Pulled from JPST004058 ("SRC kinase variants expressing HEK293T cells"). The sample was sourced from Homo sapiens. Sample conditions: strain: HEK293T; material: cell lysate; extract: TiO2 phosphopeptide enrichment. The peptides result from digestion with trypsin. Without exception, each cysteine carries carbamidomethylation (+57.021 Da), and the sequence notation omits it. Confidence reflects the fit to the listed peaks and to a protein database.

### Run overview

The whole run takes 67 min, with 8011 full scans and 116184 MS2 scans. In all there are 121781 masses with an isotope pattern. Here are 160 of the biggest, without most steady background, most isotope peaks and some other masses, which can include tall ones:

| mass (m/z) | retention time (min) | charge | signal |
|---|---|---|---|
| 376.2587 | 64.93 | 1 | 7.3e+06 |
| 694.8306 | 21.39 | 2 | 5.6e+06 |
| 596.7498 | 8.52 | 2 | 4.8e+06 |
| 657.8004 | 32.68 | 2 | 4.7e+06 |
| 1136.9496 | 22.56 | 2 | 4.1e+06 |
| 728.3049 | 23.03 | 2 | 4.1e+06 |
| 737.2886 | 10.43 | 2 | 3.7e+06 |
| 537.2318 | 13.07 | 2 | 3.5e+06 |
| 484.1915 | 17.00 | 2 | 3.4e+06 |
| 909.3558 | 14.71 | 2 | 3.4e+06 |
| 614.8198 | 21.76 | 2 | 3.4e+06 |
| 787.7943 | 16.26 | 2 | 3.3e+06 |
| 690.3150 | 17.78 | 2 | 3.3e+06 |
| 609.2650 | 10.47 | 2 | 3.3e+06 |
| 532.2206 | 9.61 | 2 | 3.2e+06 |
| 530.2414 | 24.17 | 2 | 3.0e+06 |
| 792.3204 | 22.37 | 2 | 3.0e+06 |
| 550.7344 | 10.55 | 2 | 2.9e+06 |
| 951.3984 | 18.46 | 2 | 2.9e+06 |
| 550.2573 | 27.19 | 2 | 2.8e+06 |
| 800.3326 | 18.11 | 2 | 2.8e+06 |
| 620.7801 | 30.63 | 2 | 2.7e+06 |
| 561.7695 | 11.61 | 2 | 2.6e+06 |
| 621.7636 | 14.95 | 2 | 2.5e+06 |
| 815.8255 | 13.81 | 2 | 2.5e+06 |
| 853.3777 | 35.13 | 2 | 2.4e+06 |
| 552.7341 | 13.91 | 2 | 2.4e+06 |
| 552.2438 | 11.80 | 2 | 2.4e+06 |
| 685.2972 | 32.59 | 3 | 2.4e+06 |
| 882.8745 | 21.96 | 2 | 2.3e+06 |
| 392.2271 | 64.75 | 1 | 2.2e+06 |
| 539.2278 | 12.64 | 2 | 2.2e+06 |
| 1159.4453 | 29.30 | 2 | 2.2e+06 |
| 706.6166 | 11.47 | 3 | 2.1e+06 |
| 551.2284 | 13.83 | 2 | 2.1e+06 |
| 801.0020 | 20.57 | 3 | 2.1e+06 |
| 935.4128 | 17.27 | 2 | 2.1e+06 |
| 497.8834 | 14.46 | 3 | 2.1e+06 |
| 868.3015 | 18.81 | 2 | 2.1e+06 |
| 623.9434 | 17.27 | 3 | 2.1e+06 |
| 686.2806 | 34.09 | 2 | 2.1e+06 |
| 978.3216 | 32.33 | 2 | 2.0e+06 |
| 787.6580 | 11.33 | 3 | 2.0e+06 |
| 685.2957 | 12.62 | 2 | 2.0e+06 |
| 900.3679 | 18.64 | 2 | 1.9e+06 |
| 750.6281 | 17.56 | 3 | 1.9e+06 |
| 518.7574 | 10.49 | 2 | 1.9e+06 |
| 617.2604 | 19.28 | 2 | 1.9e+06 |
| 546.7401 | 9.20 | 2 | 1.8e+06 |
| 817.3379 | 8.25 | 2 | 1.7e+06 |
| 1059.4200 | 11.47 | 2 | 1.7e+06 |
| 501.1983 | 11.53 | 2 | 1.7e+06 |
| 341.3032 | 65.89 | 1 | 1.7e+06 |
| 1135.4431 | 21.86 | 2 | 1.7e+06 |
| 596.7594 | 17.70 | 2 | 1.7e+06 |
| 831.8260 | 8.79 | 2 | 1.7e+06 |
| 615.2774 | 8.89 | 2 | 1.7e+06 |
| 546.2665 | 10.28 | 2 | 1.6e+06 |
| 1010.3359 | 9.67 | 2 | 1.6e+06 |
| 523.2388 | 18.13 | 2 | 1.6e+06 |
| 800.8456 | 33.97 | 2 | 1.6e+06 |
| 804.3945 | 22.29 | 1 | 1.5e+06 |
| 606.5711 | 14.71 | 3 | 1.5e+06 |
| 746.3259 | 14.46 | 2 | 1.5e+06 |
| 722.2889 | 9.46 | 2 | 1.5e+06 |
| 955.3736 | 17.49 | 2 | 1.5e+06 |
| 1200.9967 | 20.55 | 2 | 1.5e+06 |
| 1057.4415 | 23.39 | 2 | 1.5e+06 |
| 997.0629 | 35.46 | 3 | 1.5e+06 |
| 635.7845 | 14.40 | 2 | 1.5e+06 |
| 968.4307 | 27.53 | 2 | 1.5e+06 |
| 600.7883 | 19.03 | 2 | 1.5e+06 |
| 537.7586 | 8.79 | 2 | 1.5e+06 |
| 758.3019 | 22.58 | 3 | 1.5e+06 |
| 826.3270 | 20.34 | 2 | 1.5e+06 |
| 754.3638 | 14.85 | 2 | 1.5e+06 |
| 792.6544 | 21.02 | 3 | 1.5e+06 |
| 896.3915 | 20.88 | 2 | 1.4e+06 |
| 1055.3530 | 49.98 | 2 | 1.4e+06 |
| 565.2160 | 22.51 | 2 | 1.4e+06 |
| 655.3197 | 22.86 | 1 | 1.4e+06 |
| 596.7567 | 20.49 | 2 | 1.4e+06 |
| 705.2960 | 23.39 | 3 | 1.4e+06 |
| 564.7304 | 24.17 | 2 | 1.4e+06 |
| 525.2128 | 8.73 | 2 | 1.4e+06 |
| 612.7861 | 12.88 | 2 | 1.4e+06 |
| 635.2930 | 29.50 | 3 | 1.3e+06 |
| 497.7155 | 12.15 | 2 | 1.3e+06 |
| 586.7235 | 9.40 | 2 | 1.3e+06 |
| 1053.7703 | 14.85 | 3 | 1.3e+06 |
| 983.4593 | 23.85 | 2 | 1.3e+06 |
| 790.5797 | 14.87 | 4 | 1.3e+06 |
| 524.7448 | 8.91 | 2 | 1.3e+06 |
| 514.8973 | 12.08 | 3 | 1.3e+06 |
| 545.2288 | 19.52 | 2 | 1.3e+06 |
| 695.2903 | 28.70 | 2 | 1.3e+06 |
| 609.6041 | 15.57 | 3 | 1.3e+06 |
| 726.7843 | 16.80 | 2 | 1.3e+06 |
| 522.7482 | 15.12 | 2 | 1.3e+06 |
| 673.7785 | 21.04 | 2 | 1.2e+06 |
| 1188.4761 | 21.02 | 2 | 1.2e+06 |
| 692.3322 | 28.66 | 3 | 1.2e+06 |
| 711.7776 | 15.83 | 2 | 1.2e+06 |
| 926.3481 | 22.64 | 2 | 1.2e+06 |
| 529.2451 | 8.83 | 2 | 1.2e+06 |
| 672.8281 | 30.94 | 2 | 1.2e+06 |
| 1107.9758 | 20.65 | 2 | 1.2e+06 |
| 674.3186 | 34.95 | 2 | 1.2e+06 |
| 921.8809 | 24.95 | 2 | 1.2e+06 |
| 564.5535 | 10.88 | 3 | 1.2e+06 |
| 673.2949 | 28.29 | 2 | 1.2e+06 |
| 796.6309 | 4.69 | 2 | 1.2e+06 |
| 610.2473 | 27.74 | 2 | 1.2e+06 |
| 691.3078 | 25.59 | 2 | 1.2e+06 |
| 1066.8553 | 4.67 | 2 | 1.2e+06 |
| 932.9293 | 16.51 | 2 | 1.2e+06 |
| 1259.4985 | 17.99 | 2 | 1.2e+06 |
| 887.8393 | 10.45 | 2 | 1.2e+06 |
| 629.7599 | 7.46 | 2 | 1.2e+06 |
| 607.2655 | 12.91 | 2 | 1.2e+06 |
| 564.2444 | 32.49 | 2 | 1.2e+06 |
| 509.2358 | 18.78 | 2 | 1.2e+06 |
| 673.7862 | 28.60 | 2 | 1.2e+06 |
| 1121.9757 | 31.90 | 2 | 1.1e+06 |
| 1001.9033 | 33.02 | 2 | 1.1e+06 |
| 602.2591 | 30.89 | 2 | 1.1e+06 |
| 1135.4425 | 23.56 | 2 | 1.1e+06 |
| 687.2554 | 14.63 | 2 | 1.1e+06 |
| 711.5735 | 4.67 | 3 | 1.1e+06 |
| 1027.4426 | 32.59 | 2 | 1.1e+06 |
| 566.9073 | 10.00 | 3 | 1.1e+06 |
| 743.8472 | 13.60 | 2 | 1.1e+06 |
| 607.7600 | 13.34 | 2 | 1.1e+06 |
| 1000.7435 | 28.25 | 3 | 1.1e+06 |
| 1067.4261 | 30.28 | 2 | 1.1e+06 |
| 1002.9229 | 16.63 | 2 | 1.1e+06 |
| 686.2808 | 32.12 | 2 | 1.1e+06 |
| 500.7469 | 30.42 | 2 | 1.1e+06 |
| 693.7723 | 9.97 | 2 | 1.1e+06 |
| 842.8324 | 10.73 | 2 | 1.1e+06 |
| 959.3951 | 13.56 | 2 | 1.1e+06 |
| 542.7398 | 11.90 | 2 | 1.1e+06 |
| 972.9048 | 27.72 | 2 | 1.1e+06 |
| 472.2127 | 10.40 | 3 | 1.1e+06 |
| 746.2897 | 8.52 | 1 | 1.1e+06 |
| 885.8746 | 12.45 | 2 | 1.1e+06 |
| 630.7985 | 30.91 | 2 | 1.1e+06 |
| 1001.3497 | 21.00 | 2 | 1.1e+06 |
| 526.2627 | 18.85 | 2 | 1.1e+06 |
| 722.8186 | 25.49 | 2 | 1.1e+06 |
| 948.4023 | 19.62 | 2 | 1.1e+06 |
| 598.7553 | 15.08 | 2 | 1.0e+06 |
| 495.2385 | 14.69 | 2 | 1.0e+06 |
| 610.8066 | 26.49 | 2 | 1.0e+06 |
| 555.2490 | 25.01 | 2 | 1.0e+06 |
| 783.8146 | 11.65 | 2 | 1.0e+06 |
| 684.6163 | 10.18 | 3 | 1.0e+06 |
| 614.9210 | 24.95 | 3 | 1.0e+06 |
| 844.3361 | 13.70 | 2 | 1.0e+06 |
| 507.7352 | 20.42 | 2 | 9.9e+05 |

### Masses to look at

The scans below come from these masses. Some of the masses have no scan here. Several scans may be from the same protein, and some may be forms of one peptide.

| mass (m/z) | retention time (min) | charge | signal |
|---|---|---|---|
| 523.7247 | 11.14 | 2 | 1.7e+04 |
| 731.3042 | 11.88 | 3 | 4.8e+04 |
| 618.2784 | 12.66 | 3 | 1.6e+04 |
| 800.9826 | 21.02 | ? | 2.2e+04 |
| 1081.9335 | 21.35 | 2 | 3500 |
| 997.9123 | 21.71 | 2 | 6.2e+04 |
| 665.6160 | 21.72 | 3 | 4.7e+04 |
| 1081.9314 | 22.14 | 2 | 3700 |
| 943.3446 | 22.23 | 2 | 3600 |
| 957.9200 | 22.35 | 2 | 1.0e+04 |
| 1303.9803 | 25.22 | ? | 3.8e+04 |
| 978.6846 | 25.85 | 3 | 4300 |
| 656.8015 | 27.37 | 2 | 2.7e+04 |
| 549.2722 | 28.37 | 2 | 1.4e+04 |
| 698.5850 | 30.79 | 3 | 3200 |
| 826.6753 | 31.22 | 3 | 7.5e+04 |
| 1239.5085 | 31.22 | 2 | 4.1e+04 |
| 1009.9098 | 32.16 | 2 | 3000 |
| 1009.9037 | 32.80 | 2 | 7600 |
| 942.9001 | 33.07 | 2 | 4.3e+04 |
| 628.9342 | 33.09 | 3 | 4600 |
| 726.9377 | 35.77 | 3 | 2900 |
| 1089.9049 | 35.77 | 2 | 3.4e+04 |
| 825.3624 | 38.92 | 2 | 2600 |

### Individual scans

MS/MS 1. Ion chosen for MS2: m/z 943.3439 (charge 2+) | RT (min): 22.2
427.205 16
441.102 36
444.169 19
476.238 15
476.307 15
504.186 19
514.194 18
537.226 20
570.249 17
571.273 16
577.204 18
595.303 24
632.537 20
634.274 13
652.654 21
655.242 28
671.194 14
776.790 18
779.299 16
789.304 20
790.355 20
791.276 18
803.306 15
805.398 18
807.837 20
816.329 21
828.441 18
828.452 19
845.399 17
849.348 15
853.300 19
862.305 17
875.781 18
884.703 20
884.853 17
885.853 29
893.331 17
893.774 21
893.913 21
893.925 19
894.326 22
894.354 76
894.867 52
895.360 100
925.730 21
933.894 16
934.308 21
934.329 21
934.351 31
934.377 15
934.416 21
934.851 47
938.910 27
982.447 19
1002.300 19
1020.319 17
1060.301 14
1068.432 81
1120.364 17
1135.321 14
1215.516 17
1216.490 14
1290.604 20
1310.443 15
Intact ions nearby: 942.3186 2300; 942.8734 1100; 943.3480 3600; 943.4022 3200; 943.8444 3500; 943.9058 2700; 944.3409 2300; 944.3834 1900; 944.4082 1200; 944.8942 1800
Identified fragments: 1068.432 y9, 816.329 y14 2+, 441.102 b4, 671.194 b6 +TE, 1020.319 b9 +FSD, 849.348 y7-NH3, 444.169 b5-H3PO4, 1002.300 b9-H2O, 894.354 prec-H3PO4 2+, 934.329 prec-H2O 2+
Proposed peptide: S[Phospho]SADTEFSDECTTAER
How sure: 0.45
Not ruled out: SS[Phospho]ADTEFSDECTTAER 0.25; SSADT[Phospho]EFSDECTTAER 0.15
The doubt is over which residue is modified.
From: 3'-5' RNA helicase YTHDC2 (YTHDC2, Q9H6S0)

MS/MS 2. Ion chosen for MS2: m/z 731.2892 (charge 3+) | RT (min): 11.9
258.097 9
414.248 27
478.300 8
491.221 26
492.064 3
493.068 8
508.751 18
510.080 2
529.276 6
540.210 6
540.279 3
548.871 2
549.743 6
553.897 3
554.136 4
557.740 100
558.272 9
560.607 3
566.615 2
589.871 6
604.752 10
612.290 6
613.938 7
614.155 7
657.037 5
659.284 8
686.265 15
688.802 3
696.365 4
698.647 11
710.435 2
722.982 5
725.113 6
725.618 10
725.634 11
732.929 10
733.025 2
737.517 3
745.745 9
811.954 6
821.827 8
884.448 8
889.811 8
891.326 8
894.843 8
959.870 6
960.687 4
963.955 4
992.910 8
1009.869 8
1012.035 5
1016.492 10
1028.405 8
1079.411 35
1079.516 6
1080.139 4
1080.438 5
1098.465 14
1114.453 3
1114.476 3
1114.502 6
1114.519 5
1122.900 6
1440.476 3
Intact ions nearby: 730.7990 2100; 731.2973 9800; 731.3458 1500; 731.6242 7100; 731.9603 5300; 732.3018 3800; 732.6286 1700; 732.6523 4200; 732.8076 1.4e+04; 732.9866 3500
Identified fragments: 414.248 y4, 529.276 y5 +D, 894.843 y14 2+, 889.811 b13 2+, 725.618 prec-NH3 3+
Proposed peptide: HHEM[Oxidation]PREY[Phospho]NEDEDPAAR
How sure: 0.60
Not ruled out: something unlisted 0.40
From: Protein Red (IK, Q13123), if the peptide is right

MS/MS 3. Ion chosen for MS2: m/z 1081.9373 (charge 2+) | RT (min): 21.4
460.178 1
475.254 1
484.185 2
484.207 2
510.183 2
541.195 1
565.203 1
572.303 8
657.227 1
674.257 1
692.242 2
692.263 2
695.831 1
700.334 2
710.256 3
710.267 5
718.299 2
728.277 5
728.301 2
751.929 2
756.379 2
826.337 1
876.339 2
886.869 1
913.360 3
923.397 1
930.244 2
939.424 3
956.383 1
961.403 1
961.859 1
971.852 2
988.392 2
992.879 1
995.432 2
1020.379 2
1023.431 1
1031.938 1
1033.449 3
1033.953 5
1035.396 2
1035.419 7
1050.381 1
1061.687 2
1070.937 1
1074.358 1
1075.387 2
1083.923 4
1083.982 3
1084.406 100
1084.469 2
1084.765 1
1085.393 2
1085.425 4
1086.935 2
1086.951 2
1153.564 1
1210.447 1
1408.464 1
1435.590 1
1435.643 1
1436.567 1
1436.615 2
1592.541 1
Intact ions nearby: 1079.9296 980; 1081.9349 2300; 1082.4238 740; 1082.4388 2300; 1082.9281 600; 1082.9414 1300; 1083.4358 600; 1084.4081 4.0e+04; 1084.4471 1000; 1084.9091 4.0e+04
Identified fragments: 475.254 y5, 572.303 y6 +P, 756.379 y8 +PS, 923.397 y9 +S[Phospho], 1435.590 y14, 718.299 y14 2+, 886.869 y17 2+ +SSY, 565.203 b6, 728.277 b7 +Y, 710.267 b7-H2O
Proposed peptide: STDSSSYPSPCAS[Phospho]PSPPSSGK
How sure: 0.75
Not ruled out: STDSSSYPSPCASPS[Phospho]PPSSGK 0.10; STDSSSYPS[Phospho]PCASPSPPSSGK 0.05
The doubt is over which residue is modified.
From: 3'-5' RNA helicase YTHDC2 (YTHDC2, Q9H6S0)

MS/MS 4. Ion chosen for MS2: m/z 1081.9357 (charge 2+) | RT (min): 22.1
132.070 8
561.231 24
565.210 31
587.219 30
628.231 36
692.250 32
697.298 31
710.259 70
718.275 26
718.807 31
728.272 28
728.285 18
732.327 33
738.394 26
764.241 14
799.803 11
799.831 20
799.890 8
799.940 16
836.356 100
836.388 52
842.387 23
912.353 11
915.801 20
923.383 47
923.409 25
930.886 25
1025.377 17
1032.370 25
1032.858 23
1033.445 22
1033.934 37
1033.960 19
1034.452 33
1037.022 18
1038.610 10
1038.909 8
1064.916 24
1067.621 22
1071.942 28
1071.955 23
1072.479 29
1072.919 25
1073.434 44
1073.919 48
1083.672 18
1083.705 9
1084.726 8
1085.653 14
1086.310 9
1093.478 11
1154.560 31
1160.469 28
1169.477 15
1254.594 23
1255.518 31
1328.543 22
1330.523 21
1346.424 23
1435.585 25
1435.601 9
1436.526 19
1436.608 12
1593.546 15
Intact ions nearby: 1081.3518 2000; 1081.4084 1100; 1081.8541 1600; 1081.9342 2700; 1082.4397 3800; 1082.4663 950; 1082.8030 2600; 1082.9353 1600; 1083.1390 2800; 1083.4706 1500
Identified fragments: 836.356 y8, 923.383 y9 +S, 1435.585 y14, 799.831 y15 2+ +Y, 565.210 b6, 728.272 b7 +Y, 912.353 b9 +PS, 710.259 b7-H2O, 1072.919 prec-H2O 2+
Proposed peptide: STDSSSYPSPCASPSPPSS[Phospho]GK
How sure: 0.35
Not ruled out: STDSSSYPSPCASPS[Phospho]PPSSGK 0.30; STDSSSYPSPCASPSPPS[Phospho]SGK 0.25
The doubt is over which residue is modified.
From: 3'-5' RNA helicase YTHDC2 (YTHDC2, Q9H6S0)

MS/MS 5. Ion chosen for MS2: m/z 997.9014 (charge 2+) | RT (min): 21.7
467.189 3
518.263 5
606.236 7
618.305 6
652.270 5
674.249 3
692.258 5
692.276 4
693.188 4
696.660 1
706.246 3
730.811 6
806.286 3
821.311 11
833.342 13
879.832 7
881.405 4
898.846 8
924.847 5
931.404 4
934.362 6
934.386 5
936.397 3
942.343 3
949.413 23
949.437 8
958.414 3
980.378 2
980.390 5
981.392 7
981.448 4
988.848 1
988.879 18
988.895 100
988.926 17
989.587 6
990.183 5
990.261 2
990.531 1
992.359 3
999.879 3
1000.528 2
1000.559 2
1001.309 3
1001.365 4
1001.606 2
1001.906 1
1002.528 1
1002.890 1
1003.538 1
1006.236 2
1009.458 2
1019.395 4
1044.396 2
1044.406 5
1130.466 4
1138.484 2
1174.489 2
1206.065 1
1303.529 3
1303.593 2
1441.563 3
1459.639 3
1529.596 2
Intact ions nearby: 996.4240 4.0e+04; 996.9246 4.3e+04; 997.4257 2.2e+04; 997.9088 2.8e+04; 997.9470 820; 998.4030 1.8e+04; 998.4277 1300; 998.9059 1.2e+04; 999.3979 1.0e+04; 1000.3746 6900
Identified fragments: 692.258 y5, 821.311 y6 +E, 934.386 y7 +L, 833.342 y12 2+, 467.189 b4, 1174.489 b9, 1303.529 b10 +E, 652.270 b10 2+, 924.847 b14 2+, 674.249 y5-H2O, 942.343 b7-H2O, 988.895 prec-H2O 2+
Proposed peptide: EAEHLY[Phospho]HTLESSY[Phospho]QK
How sure: 0.65
Not ruled out: EAEHLY[Phospho]HTLESS[Phospho]YQK 0.15; EAEHLY[Phospho]HTLES[Phospho]SYQK 0.10
The doubt is over which residue is modified.
From: CLIP-associating protein 1 (CLASP1, Q7Z460)

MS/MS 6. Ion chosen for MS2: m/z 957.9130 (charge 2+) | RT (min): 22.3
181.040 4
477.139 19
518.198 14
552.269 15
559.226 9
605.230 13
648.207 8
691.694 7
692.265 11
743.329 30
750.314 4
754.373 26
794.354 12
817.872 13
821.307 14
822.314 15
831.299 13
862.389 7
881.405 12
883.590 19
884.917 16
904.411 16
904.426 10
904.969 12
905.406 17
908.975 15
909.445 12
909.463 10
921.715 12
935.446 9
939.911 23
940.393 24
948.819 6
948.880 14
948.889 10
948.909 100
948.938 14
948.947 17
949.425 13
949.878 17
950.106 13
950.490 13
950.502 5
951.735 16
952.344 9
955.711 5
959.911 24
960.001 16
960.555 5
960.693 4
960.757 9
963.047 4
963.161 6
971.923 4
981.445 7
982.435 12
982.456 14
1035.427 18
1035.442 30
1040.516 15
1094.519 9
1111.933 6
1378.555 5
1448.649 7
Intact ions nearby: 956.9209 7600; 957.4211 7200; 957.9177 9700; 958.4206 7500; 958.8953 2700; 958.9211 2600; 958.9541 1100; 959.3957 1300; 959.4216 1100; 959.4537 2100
Identified fragments: 518.198 y3 +Y[Phospho]QK, 605.230 y4 +S, 692.265 y5 +S, 821.307 y6 +E, 1035.442 y8 +TL, 1448.649 y11 +LYH, 743.329 b6, 981.445 b8 +HT, 1094.519 b9 +L, 862.389 b7-H2O, 948.909 prec-H2O 2+
Proposed peptide: EAEHLYHTLESSY[Phospho]QK
How sure: 0.99
Not ruled out: n/a
From: CLIP-associating protein 1 (CLASP1, Q7Z460)

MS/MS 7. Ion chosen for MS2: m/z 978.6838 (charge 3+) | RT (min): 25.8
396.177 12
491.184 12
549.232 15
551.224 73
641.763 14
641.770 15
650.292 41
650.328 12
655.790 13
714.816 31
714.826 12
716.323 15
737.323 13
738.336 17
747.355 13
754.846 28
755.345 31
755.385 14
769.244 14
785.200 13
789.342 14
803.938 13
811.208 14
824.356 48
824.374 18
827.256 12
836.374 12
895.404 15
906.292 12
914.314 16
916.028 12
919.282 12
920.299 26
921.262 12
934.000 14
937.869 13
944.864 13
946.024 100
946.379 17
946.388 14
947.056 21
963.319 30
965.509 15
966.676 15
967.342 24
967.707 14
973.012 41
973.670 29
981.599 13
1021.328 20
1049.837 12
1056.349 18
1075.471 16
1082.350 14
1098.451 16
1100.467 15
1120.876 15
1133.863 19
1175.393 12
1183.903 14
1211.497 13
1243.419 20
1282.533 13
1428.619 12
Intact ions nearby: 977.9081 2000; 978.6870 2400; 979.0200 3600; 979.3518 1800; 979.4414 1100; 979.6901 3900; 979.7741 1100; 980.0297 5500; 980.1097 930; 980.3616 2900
Identified fragments: 551.224 y4, 650.292 y5 +V, 737.323 y6 +S, 824.356 y7 +S, 895.404 y8 +A, 549.232 y10 2+ +SD, 1211.497 y11 +N, 1282.533 y12 +A, 641.770 y12 2+, 1243.419 y21 2+, 769.244 b11 2+, 919.282 b14 2+ +DAN, 1133.863 b19-H2O 2+, 1183.903 b20-NH3 2+, 946.024 prec-H3PO4 3+, 973.012 prec-NH3 3+
Proposed peptide: RYEPY[Phospho]GMY[Phospho]SDDDANSDASSVCSER
How sure: 0.40
Not ruled out: RY[Phospho]EPYGMY[Phospho]SDDDANSDASSVCSER 0.20; RYEPYGMY[Phospho]S[Phospho]DDDANSDASSVCSER 0.10; RY[Phospho]EPY[Phospho]GMYSDDDANSDASSVCSER 0.10; something unlisted 0.20
The doubt is over which residue is modified.
From: CLIP-associating protein 1 (CLASP1, Q7Z460), if the peptide is right

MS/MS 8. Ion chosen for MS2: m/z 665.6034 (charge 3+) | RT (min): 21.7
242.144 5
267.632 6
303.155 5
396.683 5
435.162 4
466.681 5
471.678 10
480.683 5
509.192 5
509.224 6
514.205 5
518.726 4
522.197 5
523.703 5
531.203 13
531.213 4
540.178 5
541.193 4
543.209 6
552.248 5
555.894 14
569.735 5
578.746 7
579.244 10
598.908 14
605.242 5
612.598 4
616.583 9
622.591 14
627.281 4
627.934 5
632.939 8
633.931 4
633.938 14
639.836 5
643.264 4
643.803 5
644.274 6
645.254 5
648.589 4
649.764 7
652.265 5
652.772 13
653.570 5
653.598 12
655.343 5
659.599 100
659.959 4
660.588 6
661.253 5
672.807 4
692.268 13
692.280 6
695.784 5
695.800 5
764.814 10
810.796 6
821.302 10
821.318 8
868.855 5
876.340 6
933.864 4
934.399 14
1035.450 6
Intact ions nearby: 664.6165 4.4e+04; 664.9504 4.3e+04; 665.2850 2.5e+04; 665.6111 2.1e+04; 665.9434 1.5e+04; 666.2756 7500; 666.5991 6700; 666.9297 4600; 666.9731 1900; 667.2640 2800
Compared with scan 6, the neutral mass is about 79.98 Da heavier. Shared peaks include that scan's y4, y5, y6 and y8.
Identified fragments: 605.242 y4, 692.268 y5 +S, 821.302 y6 +E, 934.399 y7 +L, 1035.450 y8 +T, 764.814 y11 2+ +LY[Phospho]H, 555.894 y12 3+ +H, 598.908 y13 3+ +E, 622.591 y14 3+ +A, 480.683 b7 2+, 531.203 b8 2+ +T, 652.265 b10 2+ +LE, 695.784 b11 2+ +S, 509.224 y8-H2O 2+, 471.678 b7-H2O 2+, 522.197 b8-H2O 2+, 578.746 b9-H2O 2+, 643.264 b10-H2O 2+, 632.939 prec-H3PO4 3+, 659.599 prec-H2O 3+, 579.244 b9-H2O 2+ M+1
Proposed peptide: EAEHLY[Phospho]HTLESSY[Phospho]QK
How sure: 0.90
Not ruled out: n/a
From: CLIP-associating protein 1 (CLASP1, Q7Z460)

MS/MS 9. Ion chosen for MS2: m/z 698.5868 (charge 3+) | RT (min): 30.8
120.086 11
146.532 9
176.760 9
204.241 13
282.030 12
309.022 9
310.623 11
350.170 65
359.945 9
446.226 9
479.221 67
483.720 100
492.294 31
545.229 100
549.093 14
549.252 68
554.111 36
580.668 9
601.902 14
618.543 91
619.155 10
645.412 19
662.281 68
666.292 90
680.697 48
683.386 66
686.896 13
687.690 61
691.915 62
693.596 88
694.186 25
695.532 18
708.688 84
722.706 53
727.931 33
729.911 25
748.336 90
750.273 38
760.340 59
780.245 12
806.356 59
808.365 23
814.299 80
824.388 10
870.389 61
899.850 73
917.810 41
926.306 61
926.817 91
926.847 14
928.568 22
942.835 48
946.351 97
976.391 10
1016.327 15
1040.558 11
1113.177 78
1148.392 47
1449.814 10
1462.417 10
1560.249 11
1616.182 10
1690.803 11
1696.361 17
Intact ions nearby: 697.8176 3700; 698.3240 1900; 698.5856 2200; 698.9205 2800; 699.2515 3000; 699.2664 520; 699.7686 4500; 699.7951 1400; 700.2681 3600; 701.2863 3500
Identified fragments: 946.351 b8, 1148.392 b10 +SD
Proposed peptide: KS[Phospho]SADTEFSDECT[Phospho]TAER
How sure: 0.15
Not ruled out: KSSADT[Phospho]EFSDECT[Phospho]TAER 0.10; KSS[Phospho]ADTEFSDECT[Phospho]TAER 0.10; KS[Phospho]SADTEFSDECTT[Phospho]AER 0.05; something unlisted 0.60
The doubt is over which residue is modified.
From: 3'-5' RNA helicase YTHDC2 (YTHDC2, Q9H6S0), if the peptide is right

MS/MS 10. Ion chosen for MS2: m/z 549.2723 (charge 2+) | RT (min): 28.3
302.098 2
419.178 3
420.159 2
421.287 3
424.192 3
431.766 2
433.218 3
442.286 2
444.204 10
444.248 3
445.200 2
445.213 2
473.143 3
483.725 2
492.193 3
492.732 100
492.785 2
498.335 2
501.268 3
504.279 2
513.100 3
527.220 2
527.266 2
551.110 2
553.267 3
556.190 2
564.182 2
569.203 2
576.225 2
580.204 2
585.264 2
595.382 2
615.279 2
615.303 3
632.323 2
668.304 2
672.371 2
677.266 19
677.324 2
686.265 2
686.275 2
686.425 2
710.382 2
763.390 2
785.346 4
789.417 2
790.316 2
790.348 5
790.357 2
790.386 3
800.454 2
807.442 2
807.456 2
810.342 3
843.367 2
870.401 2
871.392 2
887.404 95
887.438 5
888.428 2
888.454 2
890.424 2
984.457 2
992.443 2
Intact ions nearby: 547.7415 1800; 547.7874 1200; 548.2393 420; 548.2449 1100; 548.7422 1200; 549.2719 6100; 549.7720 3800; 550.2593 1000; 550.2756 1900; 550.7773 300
Identified fragments: 576.225 y4, 677.266 y5 +T, 790.348 y6 +I, 887.404 y7 +P, 444.204 y7 2+, 984.457 y8 +P, 492.732 y8 2+, 421.287 b4, 483.725 y8-H2O 2+
Proposed peptide: LPPITY[Phospho]TGR
How sure: 0.99
Not ruled out: n/a
From: Early growth response protein 1 (EGR1, P18146)

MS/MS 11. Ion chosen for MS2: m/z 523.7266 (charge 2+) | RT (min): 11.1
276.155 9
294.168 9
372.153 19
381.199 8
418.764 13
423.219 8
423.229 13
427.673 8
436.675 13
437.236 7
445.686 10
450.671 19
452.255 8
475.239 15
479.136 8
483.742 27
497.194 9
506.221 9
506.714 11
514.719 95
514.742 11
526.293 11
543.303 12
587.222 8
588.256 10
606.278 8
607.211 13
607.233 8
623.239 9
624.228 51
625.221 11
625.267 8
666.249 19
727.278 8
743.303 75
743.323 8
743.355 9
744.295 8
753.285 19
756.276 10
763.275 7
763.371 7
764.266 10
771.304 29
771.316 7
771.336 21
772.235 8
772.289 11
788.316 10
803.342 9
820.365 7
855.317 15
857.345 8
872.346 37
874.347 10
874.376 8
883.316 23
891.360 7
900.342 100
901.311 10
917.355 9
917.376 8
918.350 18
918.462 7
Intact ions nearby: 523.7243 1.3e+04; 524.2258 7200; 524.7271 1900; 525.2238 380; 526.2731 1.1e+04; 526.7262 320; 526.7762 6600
Identified fragments: 276.155 y2 +EK, 423.219 y3 +F, 666.249 y4 +Y[Phospho], 753.285 y5 +S, 294.168 b2 +RH, 381.199 b3 +S, 624.228 b4 +Y[Phospho], 771.304 b5 +F, 900.342 b6 +E, 450.671 b6 2+, 872.346 y6-H2O, 436.675 y6-H2O 2+, 607.211 b4-NH3, 883.316 b6-NH3, 743.303 a5, 514.719 prec-H2O 2+
Proposed peptide: RHSY[Phospho]FEK
How sure: 0.95
Not ruled out: n/a
From: Protein Red (IK, Q13123)

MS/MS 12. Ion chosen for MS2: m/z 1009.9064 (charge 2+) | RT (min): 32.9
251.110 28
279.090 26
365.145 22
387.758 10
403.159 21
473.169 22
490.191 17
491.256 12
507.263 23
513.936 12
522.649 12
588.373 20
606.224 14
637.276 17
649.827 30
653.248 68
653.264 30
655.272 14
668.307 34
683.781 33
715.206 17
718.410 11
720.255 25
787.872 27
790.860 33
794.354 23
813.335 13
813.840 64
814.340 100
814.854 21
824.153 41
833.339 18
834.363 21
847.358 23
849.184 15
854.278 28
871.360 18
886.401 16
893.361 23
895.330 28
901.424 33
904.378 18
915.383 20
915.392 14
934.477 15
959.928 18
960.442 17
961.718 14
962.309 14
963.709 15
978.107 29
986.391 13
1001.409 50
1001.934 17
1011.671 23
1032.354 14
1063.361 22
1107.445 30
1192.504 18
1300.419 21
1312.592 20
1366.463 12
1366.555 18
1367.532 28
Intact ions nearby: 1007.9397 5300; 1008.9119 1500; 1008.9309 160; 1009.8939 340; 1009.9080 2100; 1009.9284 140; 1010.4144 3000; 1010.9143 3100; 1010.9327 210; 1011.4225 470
Identified fragments: 606.224 y4, 720.255 y5 +N, 833.339 y6 +I, 904.378 y7 +A, 1366.555 y11, 683.781 y11 2+, 813.840 y13 2+ +PY, 490.191 b4, 653.264 b5 +Y, 473.169 b4-NH3, 365.145 a3, 1001.409 prec-NH3 2+, 814.340 y13 2+ M+1
Proposed peptide: DYNPYPYSDAINTY[Phospho]DK
How sure: 0.90
Not ruled out: n/a
From: CLIP-associating protein 1 (CLASP1, Q7Z460)

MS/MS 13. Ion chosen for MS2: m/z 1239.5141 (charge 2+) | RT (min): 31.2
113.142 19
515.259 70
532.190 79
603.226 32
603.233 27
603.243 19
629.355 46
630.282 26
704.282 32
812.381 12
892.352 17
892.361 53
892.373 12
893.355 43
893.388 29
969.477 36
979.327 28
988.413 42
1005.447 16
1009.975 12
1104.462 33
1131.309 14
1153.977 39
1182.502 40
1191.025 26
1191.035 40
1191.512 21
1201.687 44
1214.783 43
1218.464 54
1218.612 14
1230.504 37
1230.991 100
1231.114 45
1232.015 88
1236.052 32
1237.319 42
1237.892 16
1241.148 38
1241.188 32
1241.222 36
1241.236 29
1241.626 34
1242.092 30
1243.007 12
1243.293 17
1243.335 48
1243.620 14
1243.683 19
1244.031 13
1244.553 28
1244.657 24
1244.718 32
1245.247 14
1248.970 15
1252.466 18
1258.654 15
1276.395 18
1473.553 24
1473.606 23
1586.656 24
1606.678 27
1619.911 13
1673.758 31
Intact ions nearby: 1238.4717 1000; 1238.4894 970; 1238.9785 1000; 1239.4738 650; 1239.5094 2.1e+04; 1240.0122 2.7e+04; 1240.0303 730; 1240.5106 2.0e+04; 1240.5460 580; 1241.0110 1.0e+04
Identified fragments: 532.190 y3 +NY[Phospho]R, 603.226 y4 +A, 704.282 y5 +T, 892.352 y7 +ST, 1005.447 y8 +I, 1606.678 y13, 1473.553 b12, 1586.656 b13 +I, 988.413 y8-NH3, 1230.504 prec-H2O 2+, 1230.991 prec-NH3 2+
Proposed peptide: DGVNKDY[Phospho]EETELISTTANY[Phospho]R
How sure: 0.90
Not ruled out: n/a
From: Protein Red (IK, Q13123)

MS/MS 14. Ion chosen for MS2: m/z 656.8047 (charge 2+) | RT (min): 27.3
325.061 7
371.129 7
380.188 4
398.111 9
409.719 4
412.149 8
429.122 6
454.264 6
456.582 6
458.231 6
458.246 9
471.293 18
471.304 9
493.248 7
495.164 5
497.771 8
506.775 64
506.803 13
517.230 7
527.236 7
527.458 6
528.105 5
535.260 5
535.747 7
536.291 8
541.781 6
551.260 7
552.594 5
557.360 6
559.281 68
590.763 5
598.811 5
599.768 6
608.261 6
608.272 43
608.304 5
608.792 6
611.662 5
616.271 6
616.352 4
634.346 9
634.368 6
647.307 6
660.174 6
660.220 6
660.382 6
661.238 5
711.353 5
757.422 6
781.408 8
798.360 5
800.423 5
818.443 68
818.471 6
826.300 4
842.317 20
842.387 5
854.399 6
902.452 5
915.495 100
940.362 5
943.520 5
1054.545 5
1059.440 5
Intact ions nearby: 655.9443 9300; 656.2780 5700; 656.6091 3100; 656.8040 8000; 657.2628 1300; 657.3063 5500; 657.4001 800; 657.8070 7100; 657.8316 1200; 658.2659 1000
Identified fragments: 471.293 y4, 634.346 y5 +Y, 818.443 y7 +PS, 409.719 y7 2+, 915.495 y8 +P, 458.246 y8 2+, 506.775 y9 2+ +P, 398.111 b3 +Y[Phospho]GP, 495.164 b4 +P, 842.317 b7 +PSY, 454.264 y4-NH3, 800.423 y7-H2O, 497.771 y9-H2O 2+, 661.238 b6-H2O
Proposed peptide: Y[Phospho]GPPPSYPNLK
How sure: 0.99
Not ruled out: n/a
From: Splicing factor 3B subunit 2 (SF3B2, Q13435)

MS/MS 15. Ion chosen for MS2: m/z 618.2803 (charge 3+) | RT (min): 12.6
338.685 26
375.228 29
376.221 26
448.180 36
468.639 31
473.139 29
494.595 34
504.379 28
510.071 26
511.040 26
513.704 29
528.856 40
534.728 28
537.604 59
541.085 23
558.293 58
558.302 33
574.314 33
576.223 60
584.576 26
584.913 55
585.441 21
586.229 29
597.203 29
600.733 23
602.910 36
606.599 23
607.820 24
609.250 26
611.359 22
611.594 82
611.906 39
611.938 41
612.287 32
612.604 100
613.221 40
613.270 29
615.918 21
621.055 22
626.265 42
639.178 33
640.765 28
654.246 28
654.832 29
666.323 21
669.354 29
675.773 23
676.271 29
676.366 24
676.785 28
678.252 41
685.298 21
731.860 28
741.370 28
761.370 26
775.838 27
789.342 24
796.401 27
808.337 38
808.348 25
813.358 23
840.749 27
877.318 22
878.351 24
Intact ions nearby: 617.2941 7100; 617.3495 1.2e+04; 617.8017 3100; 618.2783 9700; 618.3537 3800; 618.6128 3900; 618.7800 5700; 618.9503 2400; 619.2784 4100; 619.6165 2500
Identified fragments: 375.228 y3 +VEK, 574.314 y5 +AQ, 558.293 y9 2+, 607.820 y10 2+ +V, 676.366 y11 2+ +H, 639.178 b4, 576.223 b8 2+, 675.773 b10 2+ +QA, 789.342 b12 2+ +QV, 731.860 y12-H2O 2+, 796.401 y13-H2O 2+, 877.318 b6-NH3, 612.287 prec-H2O 3+, 612.604 prec-NH3 3+, 676.271 b10 2+ M+1
Proposed peptide: Y[Phospho]EEHVREQQAQVEK
How sure: 0.99
Not ruled out: n/a
From: Splicing factor 3B subunit 2 (SF3B2, Q13435)

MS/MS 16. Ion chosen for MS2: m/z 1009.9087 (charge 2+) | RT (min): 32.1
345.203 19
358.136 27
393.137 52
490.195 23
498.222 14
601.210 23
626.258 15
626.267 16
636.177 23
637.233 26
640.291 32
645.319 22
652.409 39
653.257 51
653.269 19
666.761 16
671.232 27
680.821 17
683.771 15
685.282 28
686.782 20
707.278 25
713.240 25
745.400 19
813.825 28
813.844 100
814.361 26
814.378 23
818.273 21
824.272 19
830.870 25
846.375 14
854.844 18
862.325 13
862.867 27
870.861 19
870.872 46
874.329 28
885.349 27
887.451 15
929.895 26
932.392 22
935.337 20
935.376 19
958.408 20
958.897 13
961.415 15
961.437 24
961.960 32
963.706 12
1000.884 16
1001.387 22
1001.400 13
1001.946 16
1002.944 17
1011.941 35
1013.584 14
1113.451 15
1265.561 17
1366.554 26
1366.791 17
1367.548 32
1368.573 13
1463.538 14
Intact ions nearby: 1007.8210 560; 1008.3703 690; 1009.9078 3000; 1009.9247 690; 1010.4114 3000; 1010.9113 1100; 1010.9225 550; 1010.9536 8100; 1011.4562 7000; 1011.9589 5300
The same precursor as scan 12. A modification may sit on another residue here, which would move the fragments between the two sites. The peaks in common include scan 12's b4, b5, y11, y11 2+ and y13 2+.
Identified fragments: 640.291 y5, 1366.554 y11, 683.771 y11 2+, 813.844 y13 2+ +PY, 870.861 y14 2+ +N, 393.137 b3 +DYN, 490.195 b4 +P, 653.257 b5 +Y, 626.258 y10-H2O 2+, 1000.884 prec-H2O 2+, 1001.387 prec-NH3 2+, 601.210 internal PYPY[Phospho], 1367.548 y11 M+1
Proposed peptide: DYNPYPY[Phospho]SDAINTYDK
How sure: 0.80
Not ruled out: DYNPYPYS[Phospho]DAINTYDK 0.05
The doubt is over which residue is modified.
From: CLIP-associating protein 1 (CLASP1, Q7Z460)

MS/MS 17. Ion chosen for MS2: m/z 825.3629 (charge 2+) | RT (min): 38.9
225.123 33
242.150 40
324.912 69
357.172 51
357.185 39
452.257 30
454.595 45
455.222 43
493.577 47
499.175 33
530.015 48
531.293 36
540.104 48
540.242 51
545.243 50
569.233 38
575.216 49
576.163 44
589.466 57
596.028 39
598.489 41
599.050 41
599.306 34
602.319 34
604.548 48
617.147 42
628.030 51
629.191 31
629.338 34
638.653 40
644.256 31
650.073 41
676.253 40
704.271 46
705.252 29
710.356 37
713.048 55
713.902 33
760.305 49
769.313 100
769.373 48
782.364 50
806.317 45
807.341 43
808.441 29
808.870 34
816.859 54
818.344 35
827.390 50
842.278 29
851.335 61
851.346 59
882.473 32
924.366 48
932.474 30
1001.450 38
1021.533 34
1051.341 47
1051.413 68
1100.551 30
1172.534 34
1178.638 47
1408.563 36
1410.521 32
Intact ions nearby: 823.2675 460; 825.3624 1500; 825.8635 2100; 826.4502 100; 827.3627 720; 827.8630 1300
Identified fragments: 575.216 y4, 704.271 y5 +E, 851.335 y6 +F, 1051.413 y8 +EA, 1408.563 y11 +DLE, 242.150 b2 +LQ, 357.172 b3 +D, 599.306 b5 +LE, 760.305 y12-NH3 2+, 225.123 b2-NH3, 452.257 b4-H2O, 782.364 b7-NH3, 816.859 prec-NH3 2+
Proposed peptide: LQDLEEAFENAY[Phospho]K
How sure: 0.99
Not ruled out: n/a
From: M-phase phosphoprotein 9 (MPHOSPH9, Q99550)

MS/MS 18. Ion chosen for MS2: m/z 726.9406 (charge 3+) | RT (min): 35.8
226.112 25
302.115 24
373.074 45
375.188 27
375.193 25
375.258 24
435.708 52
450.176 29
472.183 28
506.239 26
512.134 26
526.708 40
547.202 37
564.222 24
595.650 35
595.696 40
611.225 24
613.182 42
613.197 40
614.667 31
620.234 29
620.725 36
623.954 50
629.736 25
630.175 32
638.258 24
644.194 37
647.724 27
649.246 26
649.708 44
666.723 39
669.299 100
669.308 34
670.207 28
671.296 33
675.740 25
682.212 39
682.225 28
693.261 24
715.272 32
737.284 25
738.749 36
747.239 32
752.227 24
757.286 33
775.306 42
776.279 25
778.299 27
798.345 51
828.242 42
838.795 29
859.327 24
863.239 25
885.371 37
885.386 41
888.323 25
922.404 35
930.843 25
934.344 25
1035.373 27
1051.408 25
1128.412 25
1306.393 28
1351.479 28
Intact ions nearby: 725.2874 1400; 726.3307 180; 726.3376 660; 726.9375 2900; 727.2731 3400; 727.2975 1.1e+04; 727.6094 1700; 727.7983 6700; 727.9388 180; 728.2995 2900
Identified fragments: 375.193 y3 +NNK, 506.239 y4 +M, 669.299 y5 +Y, 798.345 y6 +E, 885.371 y7 +S, 1128.412 y8 +Y[Phospho], 302.115 b2 +WD, 1051.408 b8, 620.234 y9-H2O 2+, 620.725 y9-NH3 2+, 930.843 y14-NH3 2+, 775.306 b6-H2O, 776.279 b6-NH3
Proposed peptide: WDFDTQEEY[Phospho]SEYMNNK
How sure: 0.90
Not ruled out: n/a
From: Protein Red (IK, Q13123)

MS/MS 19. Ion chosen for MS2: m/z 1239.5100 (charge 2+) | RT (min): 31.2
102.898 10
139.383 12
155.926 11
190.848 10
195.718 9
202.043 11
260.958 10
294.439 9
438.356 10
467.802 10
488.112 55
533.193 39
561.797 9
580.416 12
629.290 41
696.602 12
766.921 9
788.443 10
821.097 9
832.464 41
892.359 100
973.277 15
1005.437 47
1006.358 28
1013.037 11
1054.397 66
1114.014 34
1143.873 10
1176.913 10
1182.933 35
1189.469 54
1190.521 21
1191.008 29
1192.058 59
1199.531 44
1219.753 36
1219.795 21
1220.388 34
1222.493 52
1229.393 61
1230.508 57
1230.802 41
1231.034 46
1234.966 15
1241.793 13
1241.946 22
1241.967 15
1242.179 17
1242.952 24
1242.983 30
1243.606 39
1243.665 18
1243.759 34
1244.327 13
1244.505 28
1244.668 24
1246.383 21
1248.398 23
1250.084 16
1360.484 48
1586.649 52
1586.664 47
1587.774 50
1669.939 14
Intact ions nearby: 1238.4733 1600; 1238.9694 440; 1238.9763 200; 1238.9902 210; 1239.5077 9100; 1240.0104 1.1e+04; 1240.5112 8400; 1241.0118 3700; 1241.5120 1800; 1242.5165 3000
Same precursor as scan 13 and at about the same time. Shared peaks include scan 13's b13, y7 and y8.
Identified fragments: 892.359 y7, 1005.437 y8 +I, 629.290 b6, 1360.484 b11, 1586.664 b13 +LI, 1190.521 prec-H3PO4 2+, 1230.508 prec-H2O 2+
Proposed peptide: DGVNKDY[Phospho]EETELISTTANY[Phospho]R
How sure: 0.60
Not ruled out: something unlisted 0.40
From: Protein Red (IK, Q13123), if the peptide is right

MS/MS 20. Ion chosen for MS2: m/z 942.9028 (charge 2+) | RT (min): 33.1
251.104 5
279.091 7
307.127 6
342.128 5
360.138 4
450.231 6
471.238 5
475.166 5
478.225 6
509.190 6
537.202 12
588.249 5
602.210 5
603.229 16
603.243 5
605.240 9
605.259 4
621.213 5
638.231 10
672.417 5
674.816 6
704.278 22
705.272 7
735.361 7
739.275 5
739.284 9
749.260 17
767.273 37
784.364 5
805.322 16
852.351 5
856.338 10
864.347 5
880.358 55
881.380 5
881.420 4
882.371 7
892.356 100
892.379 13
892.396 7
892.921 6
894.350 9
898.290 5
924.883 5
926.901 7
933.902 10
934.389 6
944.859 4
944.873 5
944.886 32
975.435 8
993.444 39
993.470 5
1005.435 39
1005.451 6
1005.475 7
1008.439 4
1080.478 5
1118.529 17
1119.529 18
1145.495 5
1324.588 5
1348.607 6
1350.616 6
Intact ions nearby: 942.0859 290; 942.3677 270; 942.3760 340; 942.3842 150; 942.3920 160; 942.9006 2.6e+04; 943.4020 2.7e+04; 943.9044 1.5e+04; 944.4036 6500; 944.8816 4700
Compared with scan 13, this peptide measures about 593.22 Da lighter. The peaks in common include scan 13's y4, y5, y7 and y8. Moved by the same mass: scan 13's b13 to 993.444 (b8 here).
Identified fragments: 603.229 y4, 704.278 y5 +T, 805.322 y6 +T, 892.356 y7 +S, 1005.435 y8 +I, 1118.529 y9 +L, 1348.607 y11 +TE, 674.816 y11 2+, 638.231 b5, 767.273 b6 +E, 880.358 b7 +L, 993.444 b8 +I, 1080.478 b9 +S, 749.260 b6-H2O, 975.435 b8-H2O, 251.104 a2, 739.275 a6, 933.902 prec-H2O 2+, 934.389 prec-NH3 2+, 342.128 internal EET-H2O, 360.138 internal EET, 1119.529 y9 M+1
Proposed peptide: DYEETELISTTANY[Phospho]R
How sure: 0.99
Not ruled out: n/a
From: Protein Red (IK, Q13123)

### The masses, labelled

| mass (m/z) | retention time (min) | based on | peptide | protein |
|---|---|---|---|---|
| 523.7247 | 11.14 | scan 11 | RHSY[Phospho]FEK | IK |
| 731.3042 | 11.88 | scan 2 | HHEM[Oxidation]PREY[Phospho]NEDEDPAAR (uncertain) | IK, if the peptide is right |
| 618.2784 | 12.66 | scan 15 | Y[Phospho]EEHVREQQAQVEK | SF3B2 |
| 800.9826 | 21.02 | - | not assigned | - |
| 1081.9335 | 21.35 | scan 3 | STDSSSYPSPCAS[Phospho]PSPPSSGK (site uncertain) | YTHDC2 |
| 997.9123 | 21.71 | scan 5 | EAEHLY[Phospho]HTLESSY[Phospho]QK (site uncertain) | CLASP1 |
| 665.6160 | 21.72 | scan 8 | EAEHLY[Phospho]HTLESSY[Phospho]QK | CLASP1 |
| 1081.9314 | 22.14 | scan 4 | STDSSSYPSPCASPSPPSS[Phospho]GK (site uncertain) | YTHDC2 |
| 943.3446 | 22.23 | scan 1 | S[Phospho]SADTEFSDECTTAER (site uncertain) | YTHDC2 |
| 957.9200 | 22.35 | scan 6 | EAEHLYHTLESSY[Phospho]QK | CLASP1 |
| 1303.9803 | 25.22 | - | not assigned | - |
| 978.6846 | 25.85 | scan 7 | RYEPY[Phospho]GMY[Phospho]SDDDANSDASSVCSER (only a guess) | CLASP1, if the peptide is right |
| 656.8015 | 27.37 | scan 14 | Y[Phospho]GPPPSYPNLK | SF3B2 |
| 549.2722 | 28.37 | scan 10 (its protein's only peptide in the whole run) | LPPITY[Phospho]TGR | EGR1 (rests on one peptide) |
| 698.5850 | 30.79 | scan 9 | KS[Phospho]SADTEFSDECT[Phospho]TAER (only a guess) | YTHDC2, if the peptide is right |
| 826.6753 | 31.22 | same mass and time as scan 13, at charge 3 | DGVNKDY[Phospho]EETELISTTANY[Phospho]R | IK |
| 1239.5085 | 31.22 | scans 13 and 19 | DGVNKDY[Phospho]EETELISTTANY[Phospho]R | IK |
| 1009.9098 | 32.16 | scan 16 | DYNPYPY[Phospho]SDAINTYDK (site uncertain) | CLASP1 |
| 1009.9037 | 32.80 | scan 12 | DYNPYPYSDAINTY[Phospho]DK | CLASP1 |
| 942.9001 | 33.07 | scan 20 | DYEETELISTTANY[Phospho]R | IK |
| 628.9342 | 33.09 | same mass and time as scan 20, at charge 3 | DYEETELISTTANY[Phospho]R | IK |
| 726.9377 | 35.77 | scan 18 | WDFDTQEEY[Phospho]SEYMNNK | IK |
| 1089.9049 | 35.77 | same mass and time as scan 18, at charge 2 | WDFDTQEEY[Phospho]SEYMNNK | IK |
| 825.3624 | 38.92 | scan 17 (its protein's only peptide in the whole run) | LQDLEEAFENAY[Phospho]K | MPHOSPH9 (rests on one peptide) |

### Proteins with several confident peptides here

- Scans 1, 3 and 4: 2 peptides of 3'-5' RNA helicase YTHDC2 (YTHDC2, Q9H6S0). These scans cover residues 1201-1216 and 1255-1275 of its 1430 residues. Scan 9 may belong here too.
- Scans 5, 6, 8, 12 and 16: 2 peptides of CLIP-associating protein 1 (CLASP1, Q7Z460). These scans cover residues 520-534 and 1263-1278 of its 1538 residues. Scan 7 may belong here too.
- Scans 11, 13, 18 and 20: 4 peptides of Protein Red (IK, Q13123). These scans cover residues 108-127, 380-386 and 481-496 of its 557 residues. Scans 2 and 19 may belong here too.
- Scans 14 and 15: 2 peptides of Splicing factor 3B subunit 2 (SF3B2, Q13435). These scans cover residues 639-649 and 844-857 of its 895 residues.